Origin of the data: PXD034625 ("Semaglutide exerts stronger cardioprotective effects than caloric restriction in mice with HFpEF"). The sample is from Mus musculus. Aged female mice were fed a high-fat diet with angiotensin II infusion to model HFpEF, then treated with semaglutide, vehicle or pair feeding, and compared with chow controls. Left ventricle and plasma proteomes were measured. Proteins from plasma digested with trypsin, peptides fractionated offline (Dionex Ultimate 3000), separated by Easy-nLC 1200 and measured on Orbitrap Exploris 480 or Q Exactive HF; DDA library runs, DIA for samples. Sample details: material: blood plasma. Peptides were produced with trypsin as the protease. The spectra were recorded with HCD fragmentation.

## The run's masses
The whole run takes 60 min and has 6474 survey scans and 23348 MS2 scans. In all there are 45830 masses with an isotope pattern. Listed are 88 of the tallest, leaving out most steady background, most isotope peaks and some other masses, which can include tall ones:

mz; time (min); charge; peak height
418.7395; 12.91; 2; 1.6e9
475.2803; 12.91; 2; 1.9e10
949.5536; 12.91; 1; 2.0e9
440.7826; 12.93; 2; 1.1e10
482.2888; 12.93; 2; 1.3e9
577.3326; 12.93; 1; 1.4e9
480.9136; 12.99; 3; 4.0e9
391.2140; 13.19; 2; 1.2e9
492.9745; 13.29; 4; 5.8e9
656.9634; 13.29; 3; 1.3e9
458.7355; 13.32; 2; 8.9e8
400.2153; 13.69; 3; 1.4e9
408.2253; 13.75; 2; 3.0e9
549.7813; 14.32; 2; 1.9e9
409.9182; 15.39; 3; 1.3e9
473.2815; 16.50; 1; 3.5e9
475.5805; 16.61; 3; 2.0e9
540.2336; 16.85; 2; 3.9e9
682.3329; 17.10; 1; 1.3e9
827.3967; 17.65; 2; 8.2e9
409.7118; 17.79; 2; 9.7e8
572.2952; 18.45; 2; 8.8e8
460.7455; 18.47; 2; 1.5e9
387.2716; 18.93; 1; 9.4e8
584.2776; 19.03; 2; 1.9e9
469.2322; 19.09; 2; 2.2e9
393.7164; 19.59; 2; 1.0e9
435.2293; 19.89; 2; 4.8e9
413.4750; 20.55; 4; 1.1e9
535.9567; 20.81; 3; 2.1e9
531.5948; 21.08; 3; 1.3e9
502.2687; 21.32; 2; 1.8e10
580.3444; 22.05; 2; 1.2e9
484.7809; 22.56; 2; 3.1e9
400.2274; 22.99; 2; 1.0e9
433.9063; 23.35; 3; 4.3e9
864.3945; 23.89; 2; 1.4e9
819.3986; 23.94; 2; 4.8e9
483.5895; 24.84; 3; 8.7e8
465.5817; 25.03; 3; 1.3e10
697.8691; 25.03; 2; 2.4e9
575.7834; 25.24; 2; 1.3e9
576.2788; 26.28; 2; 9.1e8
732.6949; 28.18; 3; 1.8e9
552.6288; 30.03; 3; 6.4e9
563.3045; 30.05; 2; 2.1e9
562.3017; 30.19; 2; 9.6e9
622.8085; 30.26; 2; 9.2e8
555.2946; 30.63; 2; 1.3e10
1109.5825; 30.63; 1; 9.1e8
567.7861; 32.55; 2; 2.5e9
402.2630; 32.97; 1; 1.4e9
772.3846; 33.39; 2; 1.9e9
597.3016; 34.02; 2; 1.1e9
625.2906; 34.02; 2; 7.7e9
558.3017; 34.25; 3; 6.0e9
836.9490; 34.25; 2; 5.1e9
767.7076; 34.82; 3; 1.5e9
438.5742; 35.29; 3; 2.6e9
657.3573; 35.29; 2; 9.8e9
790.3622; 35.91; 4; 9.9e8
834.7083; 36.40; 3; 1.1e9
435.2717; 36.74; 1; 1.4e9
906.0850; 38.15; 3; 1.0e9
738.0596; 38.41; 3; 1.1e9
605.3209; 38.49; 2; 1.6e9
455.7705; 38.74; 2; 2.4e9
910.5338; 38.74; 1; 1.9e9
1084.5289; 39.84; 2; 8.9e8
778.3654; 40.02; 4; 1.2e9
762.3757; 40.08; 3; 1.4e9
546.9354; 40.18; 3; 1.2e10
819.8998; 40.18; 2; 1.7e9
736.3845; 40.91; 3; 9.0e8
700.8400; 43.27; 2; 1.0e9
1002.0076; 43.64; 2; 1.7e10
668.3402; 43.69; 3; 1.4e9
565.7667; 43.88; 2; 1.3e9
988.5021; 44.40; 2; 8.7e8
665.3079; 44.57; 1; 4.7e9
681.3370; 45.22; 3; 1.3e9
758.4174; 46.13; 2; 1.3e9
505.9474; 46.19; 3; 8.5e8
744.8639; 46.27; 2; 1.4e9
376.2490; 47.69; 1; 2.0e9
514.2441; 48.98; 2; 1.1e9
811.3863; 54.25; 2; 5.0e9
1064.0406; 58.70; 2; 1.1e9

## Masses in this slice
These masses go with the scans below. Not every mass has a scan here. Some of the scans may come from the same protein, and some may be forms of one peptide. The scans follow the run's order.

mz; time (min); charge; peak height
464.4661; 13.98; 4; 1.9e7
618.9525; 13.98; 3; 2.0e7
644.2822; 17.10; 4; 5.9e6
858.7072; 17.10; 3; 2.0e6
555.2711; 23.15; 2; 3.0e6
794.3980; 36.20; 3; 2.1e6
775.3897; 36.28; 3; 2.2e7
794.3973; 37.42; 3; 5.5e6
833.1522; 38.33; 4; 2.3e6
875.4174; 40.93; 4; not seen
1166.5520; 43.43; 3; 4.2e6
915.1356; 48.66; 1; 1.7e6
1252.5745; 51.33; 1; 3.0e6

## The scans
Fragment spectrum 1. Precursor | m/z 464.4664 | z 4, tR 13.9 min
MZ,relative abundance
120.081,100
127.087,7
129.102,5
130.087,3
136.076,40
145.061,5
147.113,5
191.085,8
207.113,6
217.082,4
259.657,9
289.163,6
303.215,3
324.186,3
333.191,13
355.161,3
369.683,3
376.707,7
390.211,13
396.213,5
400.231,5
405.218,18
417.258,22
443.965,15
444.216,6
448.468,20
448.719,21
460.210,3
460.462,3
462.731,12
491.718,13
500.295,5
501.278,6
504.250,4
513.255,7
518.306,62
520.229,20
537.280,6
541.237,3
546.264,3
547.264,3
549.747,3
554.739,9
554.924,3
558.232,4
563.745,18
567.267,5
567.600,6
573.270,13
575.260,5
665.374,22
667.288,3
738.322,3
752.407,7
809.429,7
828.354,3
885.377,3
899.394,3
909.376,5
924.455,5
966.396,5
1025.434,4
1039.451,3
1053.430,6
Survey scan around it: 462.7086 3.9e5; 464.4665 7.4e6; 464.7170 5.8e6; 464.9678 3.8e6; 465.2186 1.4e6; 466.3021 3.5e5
Best hit: M[+15.9949]AYREYTDGSFTNRK
Probability correct: 0.99
Protein: Ceruloplasmin (Cp, Q61147)
Explained peaks:
  120.081 imm F
  518.306 y4
  136.076 imm Y
  417.258 y3
  665.374 y5
  448.719 precursor-CH4SO^4+ isotope
  448.468 precursor-CH4SO^4+
  405.218 y7^2+
  333.191 y5^2+
  462.731 y8^2+
  259.657 y4^2+
  191.085 a2
  376.707 y6^2+
  809.429 y7
  513.255 y9^2+
  752.407 y6
  501.278 y4-NH3
  129.102 y1-H2O
  400.231 y3-NH3
  924.455 y8
  500.295 y4-H2O
  147.113 y1
  396.213 y7-H2O^2+
  145.061 int GS
  217.082 int TD
  504.250 y9-H2O^2+
  460.462 precursor-NH3^4+ isotope
  546.264 y13^3+
  1039.451 b9-CH4SO
  460.210 precursor-NH3^4+
  667.288 b5
  303.215 y2
  324.186 y5-H2O^2+
  130.087 y1-NH3

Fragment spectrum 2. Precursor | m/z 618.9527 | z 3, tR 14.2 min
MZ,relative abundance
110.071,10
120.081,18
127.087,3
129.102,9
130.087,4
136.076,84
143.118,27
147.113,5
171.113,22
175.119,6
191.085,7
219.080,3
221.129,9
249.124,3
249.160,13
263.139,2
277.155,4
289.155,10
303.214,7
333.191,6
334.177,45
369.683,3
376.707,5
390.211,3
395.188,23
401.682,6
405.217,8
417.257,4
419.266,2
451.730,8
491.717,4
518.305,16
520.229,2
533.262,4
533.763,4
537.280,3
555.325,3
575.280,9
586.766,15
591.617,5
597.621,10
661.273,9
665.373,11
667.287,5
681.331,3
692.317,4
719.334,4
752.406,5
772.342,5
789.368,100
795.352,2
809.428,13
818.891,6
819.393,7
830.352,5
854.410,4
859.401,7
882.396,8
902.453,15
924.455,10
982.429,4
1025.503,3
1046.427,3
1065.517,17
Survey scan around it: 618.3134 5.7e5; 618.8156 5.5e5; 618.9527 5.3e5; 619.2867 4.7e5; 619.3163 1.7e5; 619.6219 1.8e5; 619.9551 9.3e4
Same neutral mass as scan 1, at another charge and at about the same time. Shared peaks include that scan's y4, y5, y5^2+, y6, y6^2+, y7, y7^2+ and y8.
Best hit: M[+15.9949]AYREYTDGSFTNRK
Probability correct: 0.99
Protein: Ceruloplasmin (Cp, Q61147)
Explained peaks:
  136.076 imm Y
  120.081 imm F
  518.305 y4
  809.428 y7
  665.373 y5
  597.621 precursor-CH4SO^3+
  924.455 y8
  129.102 y1-H2O
  405.217 y7^2+
  191.085 a2
  303.214 y2
  819.393 y13^2+ isotope
  818.891 y13^2+
  333.191 y5^2+
  752.406 y6
  376.707 y6^2+
  830.352 b6
  147.113 y1
  667.287 b5
  854.410 y14^2+
  417.257 y3
  982.429 b8-CH4SO
  130.087 y1-NH3
  1025.503 y9
  1046.427 b8
  219.080 b2
  520.229 b4-H2O

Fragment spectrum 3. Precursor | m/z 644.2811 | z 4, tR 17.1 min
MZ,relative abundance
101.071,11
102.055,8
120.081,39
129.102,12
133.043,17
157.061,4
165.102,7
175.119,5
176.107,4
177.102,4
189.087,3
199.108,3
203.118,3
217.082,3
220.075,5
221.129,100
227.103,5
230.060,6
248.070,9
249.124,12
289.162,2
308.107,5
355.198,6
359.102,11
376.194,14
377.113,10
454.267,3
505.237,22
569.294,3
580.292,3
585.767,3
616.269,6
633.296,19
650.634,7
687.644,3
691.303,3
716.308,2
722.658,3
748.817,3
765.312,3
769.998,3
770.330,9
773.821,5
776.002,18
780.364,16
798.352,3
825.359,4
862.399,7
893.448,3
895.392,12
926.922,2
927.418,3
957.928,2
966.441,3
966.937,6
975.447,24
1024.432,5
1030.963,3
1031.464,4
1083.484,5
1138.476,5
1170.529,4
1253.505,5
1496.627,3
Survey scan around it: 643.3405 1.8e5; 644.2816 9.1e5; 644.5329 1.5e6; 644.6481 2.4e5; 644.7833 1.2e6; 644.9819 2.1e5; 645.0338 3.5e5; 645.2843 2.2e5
Best hit: TFC[+57.0215]SEPEKVDKDNEDFQESNR
Probability correct: 0.99
Protein: Ceruloplasmin (Cp, Q61147)
Explained peaks:
  221.129 a2
  120.081 imm F
  975.447 y16^2+
  505.237 y4
  633.296 y5
  776.002 y19^3+
  133.043 imm C(cam)
  780.364 y6
  376.194 y3
  249.124 b2
  895.392 y7
  101.071 imm Q
  359.102 int C[+57.0215]SE-H2O
  377.113 int C[+57.0215]SE
  248.070 int C[+57.0215]S
  102.055 imm E
  650.634 y16^3+
  862.399 y14^2+
  230.060 int C[+57.0215]S-H2O
  616.269 y5-NH3
  966.937 y16-NH3^2+
  355.198 int PEK
  227.103 int EP
  175.119 y1
  220.075 int C[+57.0215]S-CO
  1138.476 y9
  1083.484 y18^2+
  308.107 int FC[+57.0215]
  1253.505 y10
  1024.432 y8
  1031.464 y17-NH3^2+
  189.087 int SE-CO
  798.352 y13^2+
  748.817 y12^2+
  1496.627 y12
  569.294 int PEKVD
  454.267 int PEKV
  966.441 y16-H2O^2+
  217.082 int SE
  927.418 y15^2+ isotope
  722.658 y18^3+
  199.108 int EP-CO
  691.303 y11^2+
  1030.963 y17-H2O^2+
  289.162 y2
  926.922 y15^2+

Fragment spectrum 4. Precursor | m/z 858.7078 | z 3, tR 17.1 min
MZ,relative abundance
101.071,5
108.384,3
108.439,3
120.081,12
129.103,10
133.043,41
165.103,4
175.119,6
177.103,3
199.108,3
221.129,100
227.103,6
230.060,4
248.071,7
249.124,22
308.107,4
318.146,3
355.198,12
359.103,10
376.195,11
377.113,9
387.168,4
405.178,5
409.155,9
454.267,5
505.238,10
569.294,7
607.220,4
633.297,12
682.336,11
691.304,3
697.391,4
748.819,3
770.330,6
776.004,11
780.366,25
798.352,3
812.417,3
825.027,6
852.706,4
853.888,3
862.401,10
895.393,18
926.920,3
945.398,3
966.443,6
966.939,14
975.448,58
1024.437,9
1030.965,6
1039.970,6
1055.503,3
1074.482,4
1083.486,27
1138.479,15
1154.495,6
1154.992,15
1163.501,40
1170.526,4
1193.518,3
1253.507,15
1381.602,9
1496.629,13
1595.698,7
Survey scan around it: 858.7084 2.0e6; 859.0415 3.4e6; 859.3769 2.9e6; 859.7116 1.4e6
Same neutral mass as scan 3, at another charge and at about the same time. Recurring here: scan 3's y12, y12^2+, y13^2+, y14^2+, y15^2+, y16^2+, y18^2+ and y19^3+.
Best hit: TFC[+57.0215]SEPEKVDKDNEDFQESNR
Probability correct: 0.99
Protein: Ceruloplasmin (Cp, Q61147)
Explained peaks:
  221.129 a2
  975.448 y16^2+
  133.043 imm C(cam)
  1163.501 y19^2+
  1083.486 y18^2+
  780.366 y6
  249.124 b2
  895.393 y7
  1138.479 y9
  1253.507 y10
  1154.992 y19-NH3^2+
  966.939 y16-NH3^2+
  1496.629 y12
  633.297 y5
  355.198 int PEK
  120.081 imm F
  776.004 y19^3+
  376.195 y3
  505.238 y4
  359.103 int C[+57.0215]SE-H2O
  862.401 y14^2+
  409.155 b3
  1024.437 y8
  1381.602 y11
  377.113 int C[+57.0215]SE
  248.071 int C[+57.0215]S
  569.294 int PEKVD
  1595.698 y13
  1030.965 y17-H2O^2+
  227.103 int EP
  966.443 y16-H2O^2+
  175.119 y1
  825.027 y20^3+
  1154.495 y19-H2O^2+
  1039.970 y17^2+
  405.178 int FQE
  101.071 imm Q
  454.267 int PEKV
  308.107 int FC[+57.0215]
  387.168 int FQE-H2O
  697.391 int PEKVDK
  1074.482 y18-H2O^2+
  852.706 precursor-H2O^3+
  230.060 int C[+57.0215]S-H2O
  607.220 b5-H2O
  691.304 y11^2+
  748.819 y12^2+
  798.352 y13^2+
  1193.518 b10
  926.920 y15^2+
  199.108 int EP-CO
  853.888 y14-NH3^2+

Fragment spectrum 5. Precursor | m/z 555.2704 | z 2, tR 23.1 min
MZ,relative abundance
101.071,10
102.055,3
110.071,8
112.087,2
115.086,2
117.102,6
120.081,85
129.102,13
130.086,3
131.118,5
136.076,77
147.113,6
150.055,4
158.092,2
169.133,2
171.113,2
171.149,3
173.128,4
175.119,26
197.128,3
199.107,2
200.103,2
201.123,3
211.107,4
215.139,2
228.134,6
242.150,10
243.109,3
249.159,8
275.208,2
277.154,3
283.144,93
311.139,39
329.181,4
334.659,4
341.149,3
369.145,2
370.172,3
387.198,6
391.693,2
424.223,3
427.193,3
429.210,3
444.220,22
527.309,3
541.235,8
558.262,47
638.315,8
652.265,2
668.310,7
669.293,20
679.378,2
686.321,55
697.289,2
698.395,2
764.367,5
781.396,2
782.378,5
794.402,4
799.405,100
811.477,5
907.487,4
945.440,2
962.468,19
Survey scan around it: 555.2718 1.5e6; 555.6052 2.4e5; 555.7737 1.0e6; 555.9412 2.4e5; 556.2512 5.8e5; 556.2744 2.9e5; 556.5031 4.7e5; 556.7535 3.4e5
Best hit: FYLQNGPDR
Probability correct: 0.99
Protein: Ceruloplasmin (Cp, Q61147)
Explained peaks:
  799.405 y7
  283.144 a2
  120.081 imm F
  136.076 imm Y
  686.321 y6
  558.262 y5
  311.139 b2
  175.119 y1
  444.220 y4
  669.293 y6-NH3
  962.468 y8
  101.071 imm Q
  242.150 int LQ
  541.235 y5-NH3
  249.159 int YL-CO
  668.310 y6-H2O
  387.198 y3
  782.378 y7-NH3
  334.659 y6-H2O^2+
  427.193 y4-NH3
  277.154 int YL
  243.109 int QN
  424.223 b3
  370.172 y3-NH3
  158.092 y1-NH3
  945.440 y8-NH3
  781.396 y7-H2O
  391.693 y7-NH3^2+
  112.087 imm R-NH3

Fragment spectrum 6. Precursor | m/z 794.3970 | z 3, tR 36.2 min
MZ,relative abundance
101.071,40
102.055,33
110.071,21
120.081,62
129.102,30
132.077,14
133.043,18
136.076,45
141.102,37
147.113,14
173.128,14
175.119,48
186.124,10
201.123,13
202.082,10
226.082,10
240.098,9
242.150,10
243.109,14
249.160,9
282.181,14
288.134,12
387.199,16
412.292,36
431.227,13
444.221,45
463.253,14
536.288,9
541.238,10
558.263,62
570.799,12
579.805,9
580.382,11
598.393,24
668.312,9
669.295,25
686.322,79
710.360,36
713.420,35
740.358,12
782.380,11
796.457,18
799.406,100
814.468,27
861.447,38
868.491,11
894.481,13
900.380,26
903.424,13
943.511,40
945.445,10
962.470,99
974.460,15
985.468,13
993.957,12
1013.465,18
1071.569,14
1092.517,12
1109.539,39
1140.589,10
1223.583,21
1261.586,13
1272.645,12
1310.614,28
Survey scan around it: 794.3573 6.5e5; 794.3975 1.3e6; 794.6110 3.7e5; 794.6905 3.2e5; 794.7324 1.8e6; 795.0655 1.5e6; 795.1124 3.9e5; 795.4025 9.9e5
Relative to scan 5, this peptide measures about 1271.64 Da heavier. The peaks in common include that scan's y1, y3, y4, y5, y6, y7 and y8.
Best hit: [+57.0215]-KLISVDTEQSNFYLQNGPDR
Probability correct: 0.75
Alternatives: K[+57.0215]LISVDTEQSNFYLQNGPDR, 0.15
Protein: Ceruloplasmin (Cp, Q61147)
Explained peaks (first sequence):
  799.406 y7
  962.470 y8
  686.322 y6
  558.263 y5
  120.081 imm F
  175.119 y1
  444.221 y4
  136.076 imm Y
  943.511 b8
  101.071 imm Q
  1109.539 y9
  141.102 b2-H2O^2+
  710.360 b12^2+
  412.292 b3
  713.420 b6
  102.055 imm E
  1310.614 y11
  814.468 b7
  669.295 y6-NH3
  598.393 b5
  1223.583 y10
  796.457 b7-H2O
  387.199 y3
  1071.569 b9
  282.181 b2-NH3
  243.109 int QN
  463.253 b8-H2O^2+
  173.128 int IS-CO
  201.123 int IS
  1272.645 b11
  1092.517 y9-NH3
  570.799 b10-H2O^2+
  580.382 b5-H2O
  782.380 y7-NH3
  202.082 int SN
  186.124 b1
  945.445 y8-NH3
  242.150 int LQ
  541.238 y5-NH3
  1140.589 b10-H2O
  579.805 b10^2+
  668.312 y6-H2O
  536.288 b9^2+

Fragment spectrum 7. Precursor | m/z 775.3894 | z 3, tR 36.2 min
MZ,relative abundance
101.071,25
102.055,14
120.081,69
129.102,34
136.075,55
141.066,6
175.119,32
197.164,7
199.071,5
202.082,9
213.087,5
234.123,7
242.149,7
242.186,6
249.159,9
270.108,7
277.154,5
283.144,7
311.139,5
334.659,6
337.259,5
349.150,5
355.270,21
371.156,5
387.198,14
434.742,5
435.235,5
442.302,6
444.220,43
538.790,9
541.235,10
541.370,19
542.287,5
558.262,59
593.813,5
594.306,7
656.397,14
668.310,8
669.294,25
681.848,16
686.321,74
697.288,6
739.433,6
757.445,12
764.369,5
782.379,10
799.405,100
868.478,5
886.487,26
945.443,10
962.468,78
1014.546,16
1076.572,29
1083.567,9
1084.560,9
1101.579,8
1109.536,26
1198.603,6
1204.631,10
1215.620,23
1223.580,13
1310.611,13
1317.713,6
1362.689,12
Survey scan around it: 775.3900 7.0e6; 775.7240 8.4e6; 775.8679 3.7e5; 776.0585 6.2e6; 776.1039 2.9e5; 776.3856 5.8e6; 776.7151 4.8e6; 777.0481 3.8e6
Relative to scan 5, this peptide measures about 1214.62 Da heavier. The peaks in common include scan 5's y1, y3, y4, y5, y6, y7 and y8.
Best hit: KLISVDTEQSNFYLQNGPDR
Probability correct: 0.99
Protein: Ceruloplasmin (Cp, Q61147)
Explained peaks:
  799.405 y7
  962.468 y8
  686.321 y6
  120.081 imm F
  558.262 y5
  136.075 imm Y
  444.220 y4
  175.119 y1
  1109.536 y9
  886.487 b8
  101.071 imm Q
  669.294 y6-NH3
  1215.620 b11
  355.270 b3
  541.370 b5
  681.848 b12^2+
  1014.546 b9
  102.055 imm E
  656.397 b6
  387.198 y3
  1310.611 y11
  1223.580 y10
  1362.689 b12
  757.445 b7
  541.235 y5-NH3
  945.443 y8-NH3
  782.379 y7-NH3
  249.159 int YL-CO
  202.082 int SN
  1084.560 b10-NH3
  1083.567 b10-H2O
  1101.579 b10
  668.310 y6-H2O
  283.144 int FY-CO
  242.149 int LQ
  270.108 int GPD
  739.433 b7-H2O
  242.186 b2
  334.659 y6-H2O^2+
  442.302 b4
  1198.603 b11-NH3
  277.154 int YL
  349.150 int SNF
  213.087 int PD
  434.742 b8-H2O^2+
  435.235 b8-NH3^2+
  337.259 b3-H2O
  542.287 b10-H2O^2+
  311.139 int FY
  868.478 b8-H2O

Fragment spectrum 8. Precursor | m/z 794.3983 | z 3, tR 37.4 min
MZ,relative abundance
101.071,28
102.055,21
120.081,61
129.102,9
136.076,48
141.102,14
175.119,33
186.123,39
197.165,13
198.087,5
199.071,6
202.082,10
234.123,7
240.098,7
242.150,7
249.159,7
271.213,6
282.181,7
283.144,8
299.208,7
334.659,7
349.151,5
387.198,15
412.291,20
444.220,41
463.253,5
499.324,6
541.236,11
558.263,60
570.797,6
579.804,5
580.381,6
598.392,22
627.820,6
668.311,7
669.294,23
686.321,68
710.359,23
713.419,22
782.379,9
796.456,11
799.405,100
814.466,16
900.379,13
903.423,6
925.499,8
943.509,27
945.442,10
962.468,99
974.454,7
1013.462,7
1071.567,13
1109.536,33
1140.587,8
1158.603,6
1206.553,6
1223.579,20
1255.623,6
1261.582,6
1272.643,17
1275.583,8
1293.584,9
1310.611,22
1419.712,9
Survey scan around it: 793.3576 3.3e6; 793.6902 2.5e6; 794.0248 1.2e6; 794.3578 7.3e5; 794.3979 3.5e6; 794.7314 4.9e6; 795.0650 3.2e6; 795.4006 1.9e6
Compared with scan 7, this peptide measures about 57.03 Da heavier. Shared peaks include scan 7's y4, y5, y6, y7, y8, y9, y10 and y11. Moved by the same mass: that scan's b2 to 299.208, b3 to 412.291, b4 to 499.324, b5 to 598.392, b6 to 713.419.
Best hit: [+57.0215]-KLISVDTEQSNFYLQNGPDR
Probability correct: 0.55
Alternatives: K[+57.0215]LISVDTEQSNFYLQNGPDR, 0.35
Protein: Ceruloplasmin (Cp, Q61147)
Explained peaks (first sequence):
  799.405 y7
  962.468 y8
  686.321 y6
  120.081 imm F
  558.263 y5
  136.076 imm Y
  444.220 y4
  186.123 b1
  1109.536 y9
  175.119 y1
  101.071 imm Q
  943.509 b8
  669.294 y6-NH3
  710.359 b12^2+
  598.392 b5
  713.419 b6
  1310.611 y11
  102.055 imm E
  412.291 b3
  1223.579 y10
  1272.643 b11
  814.466 b7
  387.198 y3
  141.102 b2-H2O^2+
  1071.567 b9
  541.236 y5-NH3
  796.456 b7-H2O
  945.442 y8-NH3
  202.082 int SN
  782.379 y7-NH3
  1293.584 y11-NH3
  1419.712 b12
  1140.587 b10-H2O
  925.499 b8-H2O
  299.208 b2
  334.659 y6-H2O^2+
  242.150 int LQ
  282.181 b2-NH3
  668.311 y6-H2O
  570.797 b10-H2O^2+
  1158.603 b10
  627.820 b11-H2O^2+
  499.324 b4
  1255.623 b11-NH3
  580.381 b5-H2O
  1206.553 y10-NH3
  271.213 a2
  579.804 b10^2+
  349.151 int SNF
  463.253 b8-H2O^2+

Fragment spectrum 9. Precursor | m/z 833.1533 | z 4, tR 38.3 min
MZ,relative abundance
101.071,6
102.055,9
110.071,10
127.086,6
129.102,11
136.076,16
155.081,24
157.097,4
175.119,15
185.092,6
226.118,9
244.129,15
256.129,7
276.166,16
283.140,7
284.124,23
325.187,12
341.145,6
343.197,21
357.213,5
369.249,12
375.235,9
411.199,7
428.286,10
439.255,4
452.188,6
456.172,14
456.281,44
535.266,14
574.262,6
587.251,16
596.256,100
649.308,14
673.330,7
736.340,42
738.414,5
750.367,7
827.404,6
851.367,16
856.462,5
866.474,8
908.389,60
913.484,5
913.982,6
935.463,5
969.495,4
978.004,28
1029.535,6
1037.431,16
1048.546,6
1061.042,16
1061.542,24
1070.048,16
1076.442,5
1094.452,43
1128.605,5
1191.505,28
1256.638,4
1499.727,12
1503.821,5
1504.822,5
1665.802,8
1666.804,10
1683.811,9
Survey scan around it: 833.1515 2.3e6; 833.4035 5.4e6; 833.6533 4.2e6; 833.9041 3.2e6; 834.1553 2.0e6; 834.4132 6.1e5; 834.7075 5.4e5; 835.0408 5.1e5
Best hit: DKVLPGQQYVYVLHANEPSPGEGDSNC[+57.0215]VTR
Probability correct: 0.99
Protein: Ceruloplasmin (Cp, Q61147)
Explained peaks:
  596.256 y11^2+
  908.389 y8
  456.281 b4
  1094.452 y10
  736.340 y6
  1191.505 y11
  978.004 b17^2+
  1061.542 b19-NH3^2+
  155.081 int PG
  284.124 int PGE
  343.197 b3
  276.166 y2
  851.367 y7
  1061.042 b19-H2O^2+
  587.251 y11-H2O^2+
  1037.431 y9
  136.076 imm Y
  1070.048 b19^2+
  244.129 b2
  175.119 y1
  456.172 int PGEGD
  535.266 y4
  649.308 y5
  325.187 b3-H2O
  110.071 imm H
  428.286 a4
  226.118 b2-H2O
  102.055 imm E
  375.235 y3
  866.474 b8
  283.140 int PGQ
  411.199 int PGQQ
  673.330 int PGQQYV
  127.086 int PG-CO
  185.092 int PS
  913.982 b16^2+ isotope
  452.188 int HANE
  101.071 imm Q
  574.262 int PGQQY
  1029.535 b9
  341.145 int NEP
  1504.822 b13 isotope
  1076.442 y10-H2O
  1128.605 b10
  738.414 b7
  1503.821 b13
  856.462 b15^2+
  913.484 b16^2+
  969.495 b17-NH3^2+
  439.255 b4-NH3
  157.097 int PS-CO

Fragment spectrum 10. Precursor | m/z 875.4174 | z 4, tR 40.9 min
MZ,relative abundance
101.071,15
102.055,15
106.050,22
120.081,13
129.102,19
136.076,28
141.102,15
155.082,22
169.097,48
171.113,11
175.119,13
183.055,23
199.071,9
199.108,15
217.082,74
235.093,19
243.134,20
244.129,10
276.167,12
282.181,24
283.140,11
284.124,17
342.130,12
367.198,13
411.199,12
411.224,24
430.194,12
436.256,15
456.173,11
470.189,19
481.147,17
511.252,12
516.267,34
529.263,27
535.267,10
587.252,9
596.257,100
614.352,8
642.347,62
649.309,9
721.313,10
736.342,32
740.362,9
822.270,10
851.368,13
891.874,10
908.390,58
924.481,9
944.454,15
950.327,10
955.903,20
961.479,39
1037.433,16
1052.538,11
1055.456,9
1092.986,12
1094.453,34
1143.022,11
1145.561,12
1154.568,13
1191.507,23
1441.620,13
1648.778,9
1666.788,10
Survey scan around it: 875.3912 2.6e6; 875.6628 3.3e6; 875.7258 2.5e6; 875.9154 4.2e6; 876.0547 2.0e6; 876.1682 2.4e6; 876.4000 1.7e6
Best hit: ADDKVLPGQQYVYVLHAN[-17.0265]EPSPGEGDSNC[+57.0215]VTR
Probability correct: 0.35
Protein: Ceruloplasmin (Cp, Q61147), if the peptide is right
Explained peaks:
  596.257 y11^2+
  642.347 b6
  908.390 y8
  1094.453 y10
  736.342 y6
  136.076 imm Y
  529.263 b5
  1191.507 y11
  155.082 int PG
  284.124 int PGE
  1037.433 y9
  101.071 imm Q
  102.055 imm E
  1154.568 b21^2+
  175.119 y1
  851.368 y7
  276.167 y2
  411.199 int PGQQ
  1092.986 y20^2+
  511.252 b5-H2O
  1145.561 b21-H2O^2+
  430.194 b4
  1052.538 b10
  283.140 int PGQ
  456.173 int PGEGD
  244.129 int DK
  535.267 y4
  649.309 y5
  924.481 b9
  587.252 y11-H2O^2+
  614.352 a6

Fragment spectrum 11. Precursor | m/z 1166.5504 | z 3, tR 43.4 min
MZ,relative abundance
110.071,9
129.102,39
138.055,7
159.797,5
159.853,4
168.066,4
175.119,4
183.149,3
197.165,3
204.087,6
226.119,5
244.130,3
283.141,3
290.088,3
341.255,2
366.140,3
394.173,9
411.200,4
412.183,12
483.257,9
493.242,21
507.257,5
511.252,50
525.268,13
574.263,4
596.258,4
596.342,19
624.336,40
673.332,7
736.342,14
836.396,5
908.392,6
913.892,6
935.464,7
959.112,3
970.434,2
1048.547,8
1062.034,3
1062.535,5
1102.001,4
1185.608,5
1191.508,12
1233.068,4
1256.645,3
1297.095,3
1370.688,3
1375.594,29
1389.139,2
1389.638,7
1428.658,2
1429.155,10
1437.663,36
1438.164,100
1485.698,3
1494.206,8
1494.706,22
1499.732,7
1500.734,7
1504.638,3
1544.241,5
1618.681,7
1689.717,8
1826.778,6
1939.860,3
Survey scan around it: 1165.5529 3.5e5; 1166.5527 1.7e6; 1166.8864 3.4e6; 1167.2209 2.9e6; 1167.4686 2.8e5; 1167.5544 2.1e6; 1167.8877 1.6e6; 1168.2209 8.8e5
Best hit: AD[-18.0106]DKVLPGQQYVYVLHANEPSPGEGDSNC[+57.0215]VTR
Probability correct: 0.20
Alternatives: ADD[-18.0106]KVLPGQQYVYVLHANEPSPGEGDSNC[+57.0215]VTR, 0.20
Protein: Ceruloplasmin (Cp, Q61147), if the peptide is right
Explained peaks (first sequence):
  1438.164 y26^2+ isotope
  511.252 b5
  624.336 b6
  1437.663 y26^2+
  1375.594 y13
  1494.706 y27^2+ isotope
  493.242 b5-H2O
  596.342 a6
  736.342 y6
  412.183 b4
  1191.508 y11
  1429.155 y26-NH3^2+
  110.071 imm H
  483.257 a5
  394.173 b4-H2O
  1689.717 y16
  1494.206 y27^2+
  1618.681 y15
  673.332 int PGQQYV
  1389.638 y25^2+ isotope
  908.392 y8
  913.892 y17^2+
  1826.778 y17
  1062.535 b19^2+ isotope
  574.263 int PGQQY
  411.200 int PGQQ
  175.119 y1
  596.258 y11^2+
  283.141 int PGQ
  1485.698 y27-NH3^2+
  1062.034 b19^2+
  1504.638 y14
  1939.860 y18
  244.130 int DK
  1428.658 y26-H2O^2+
  1389.139 y25^2+
  341.255 int KVL
  970.434 y18^2+

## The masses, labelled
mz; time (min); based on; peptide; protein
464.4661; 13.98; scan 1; M[+15.9949]AYREYTDGSFTNRK; Cp
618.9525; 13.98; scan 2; M[+15.9949]AYREYTDGSFTNRK; Cp
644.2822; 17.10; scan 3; TFC[+57.0215]SEPEKVDKDNEDFQESNR; Cp
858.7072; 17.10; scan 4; TFC[+57.0215]SEPEKVDKDNEDFQESNR; Cp
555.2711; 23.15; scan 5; FYLQNGPDR; Cp
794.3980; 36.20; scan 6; [+57.0215]-KLISVDTEQSNFYLQNGPDR (site uncertain); Cp
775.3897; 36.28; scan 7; KLISVDTEQSNFYLQNGPDR; Cp
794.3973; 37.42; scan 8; [+57.0215]-KLISVDTEQSNFYLQNGPDR (site uncertain); Cp
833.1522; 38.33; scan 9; DKVLPGQQYVYVLHANEPSPGEGDSNC[+57.0215]VTR; Cp
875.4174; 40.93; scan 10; ADDKVLPGQQYVYVLHAN[-17.0265]EPSPGEGDSNC[+57.0215]VTR (only a guess); Cp, if the peptide is right
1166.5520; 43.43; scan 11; AD[-18.0106]DKVLPGQQYVYVLHANEPSPGEGDSNC[+57.0215]VTR (only a guess); Cp, if the peptide is right
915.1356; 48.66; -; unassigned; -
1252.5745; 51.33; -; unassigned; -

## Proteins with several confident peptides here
- Scans 1, 2, 3, 4, 5, 6, 7, 8 and 9: 5 peptides of Ceruloplasmin (Cp, Q61147). These scans cover residues 43-62, 147-176, 237-257 and 422-436 of its 1061 residues. Scans 10 and 11 may belong here too.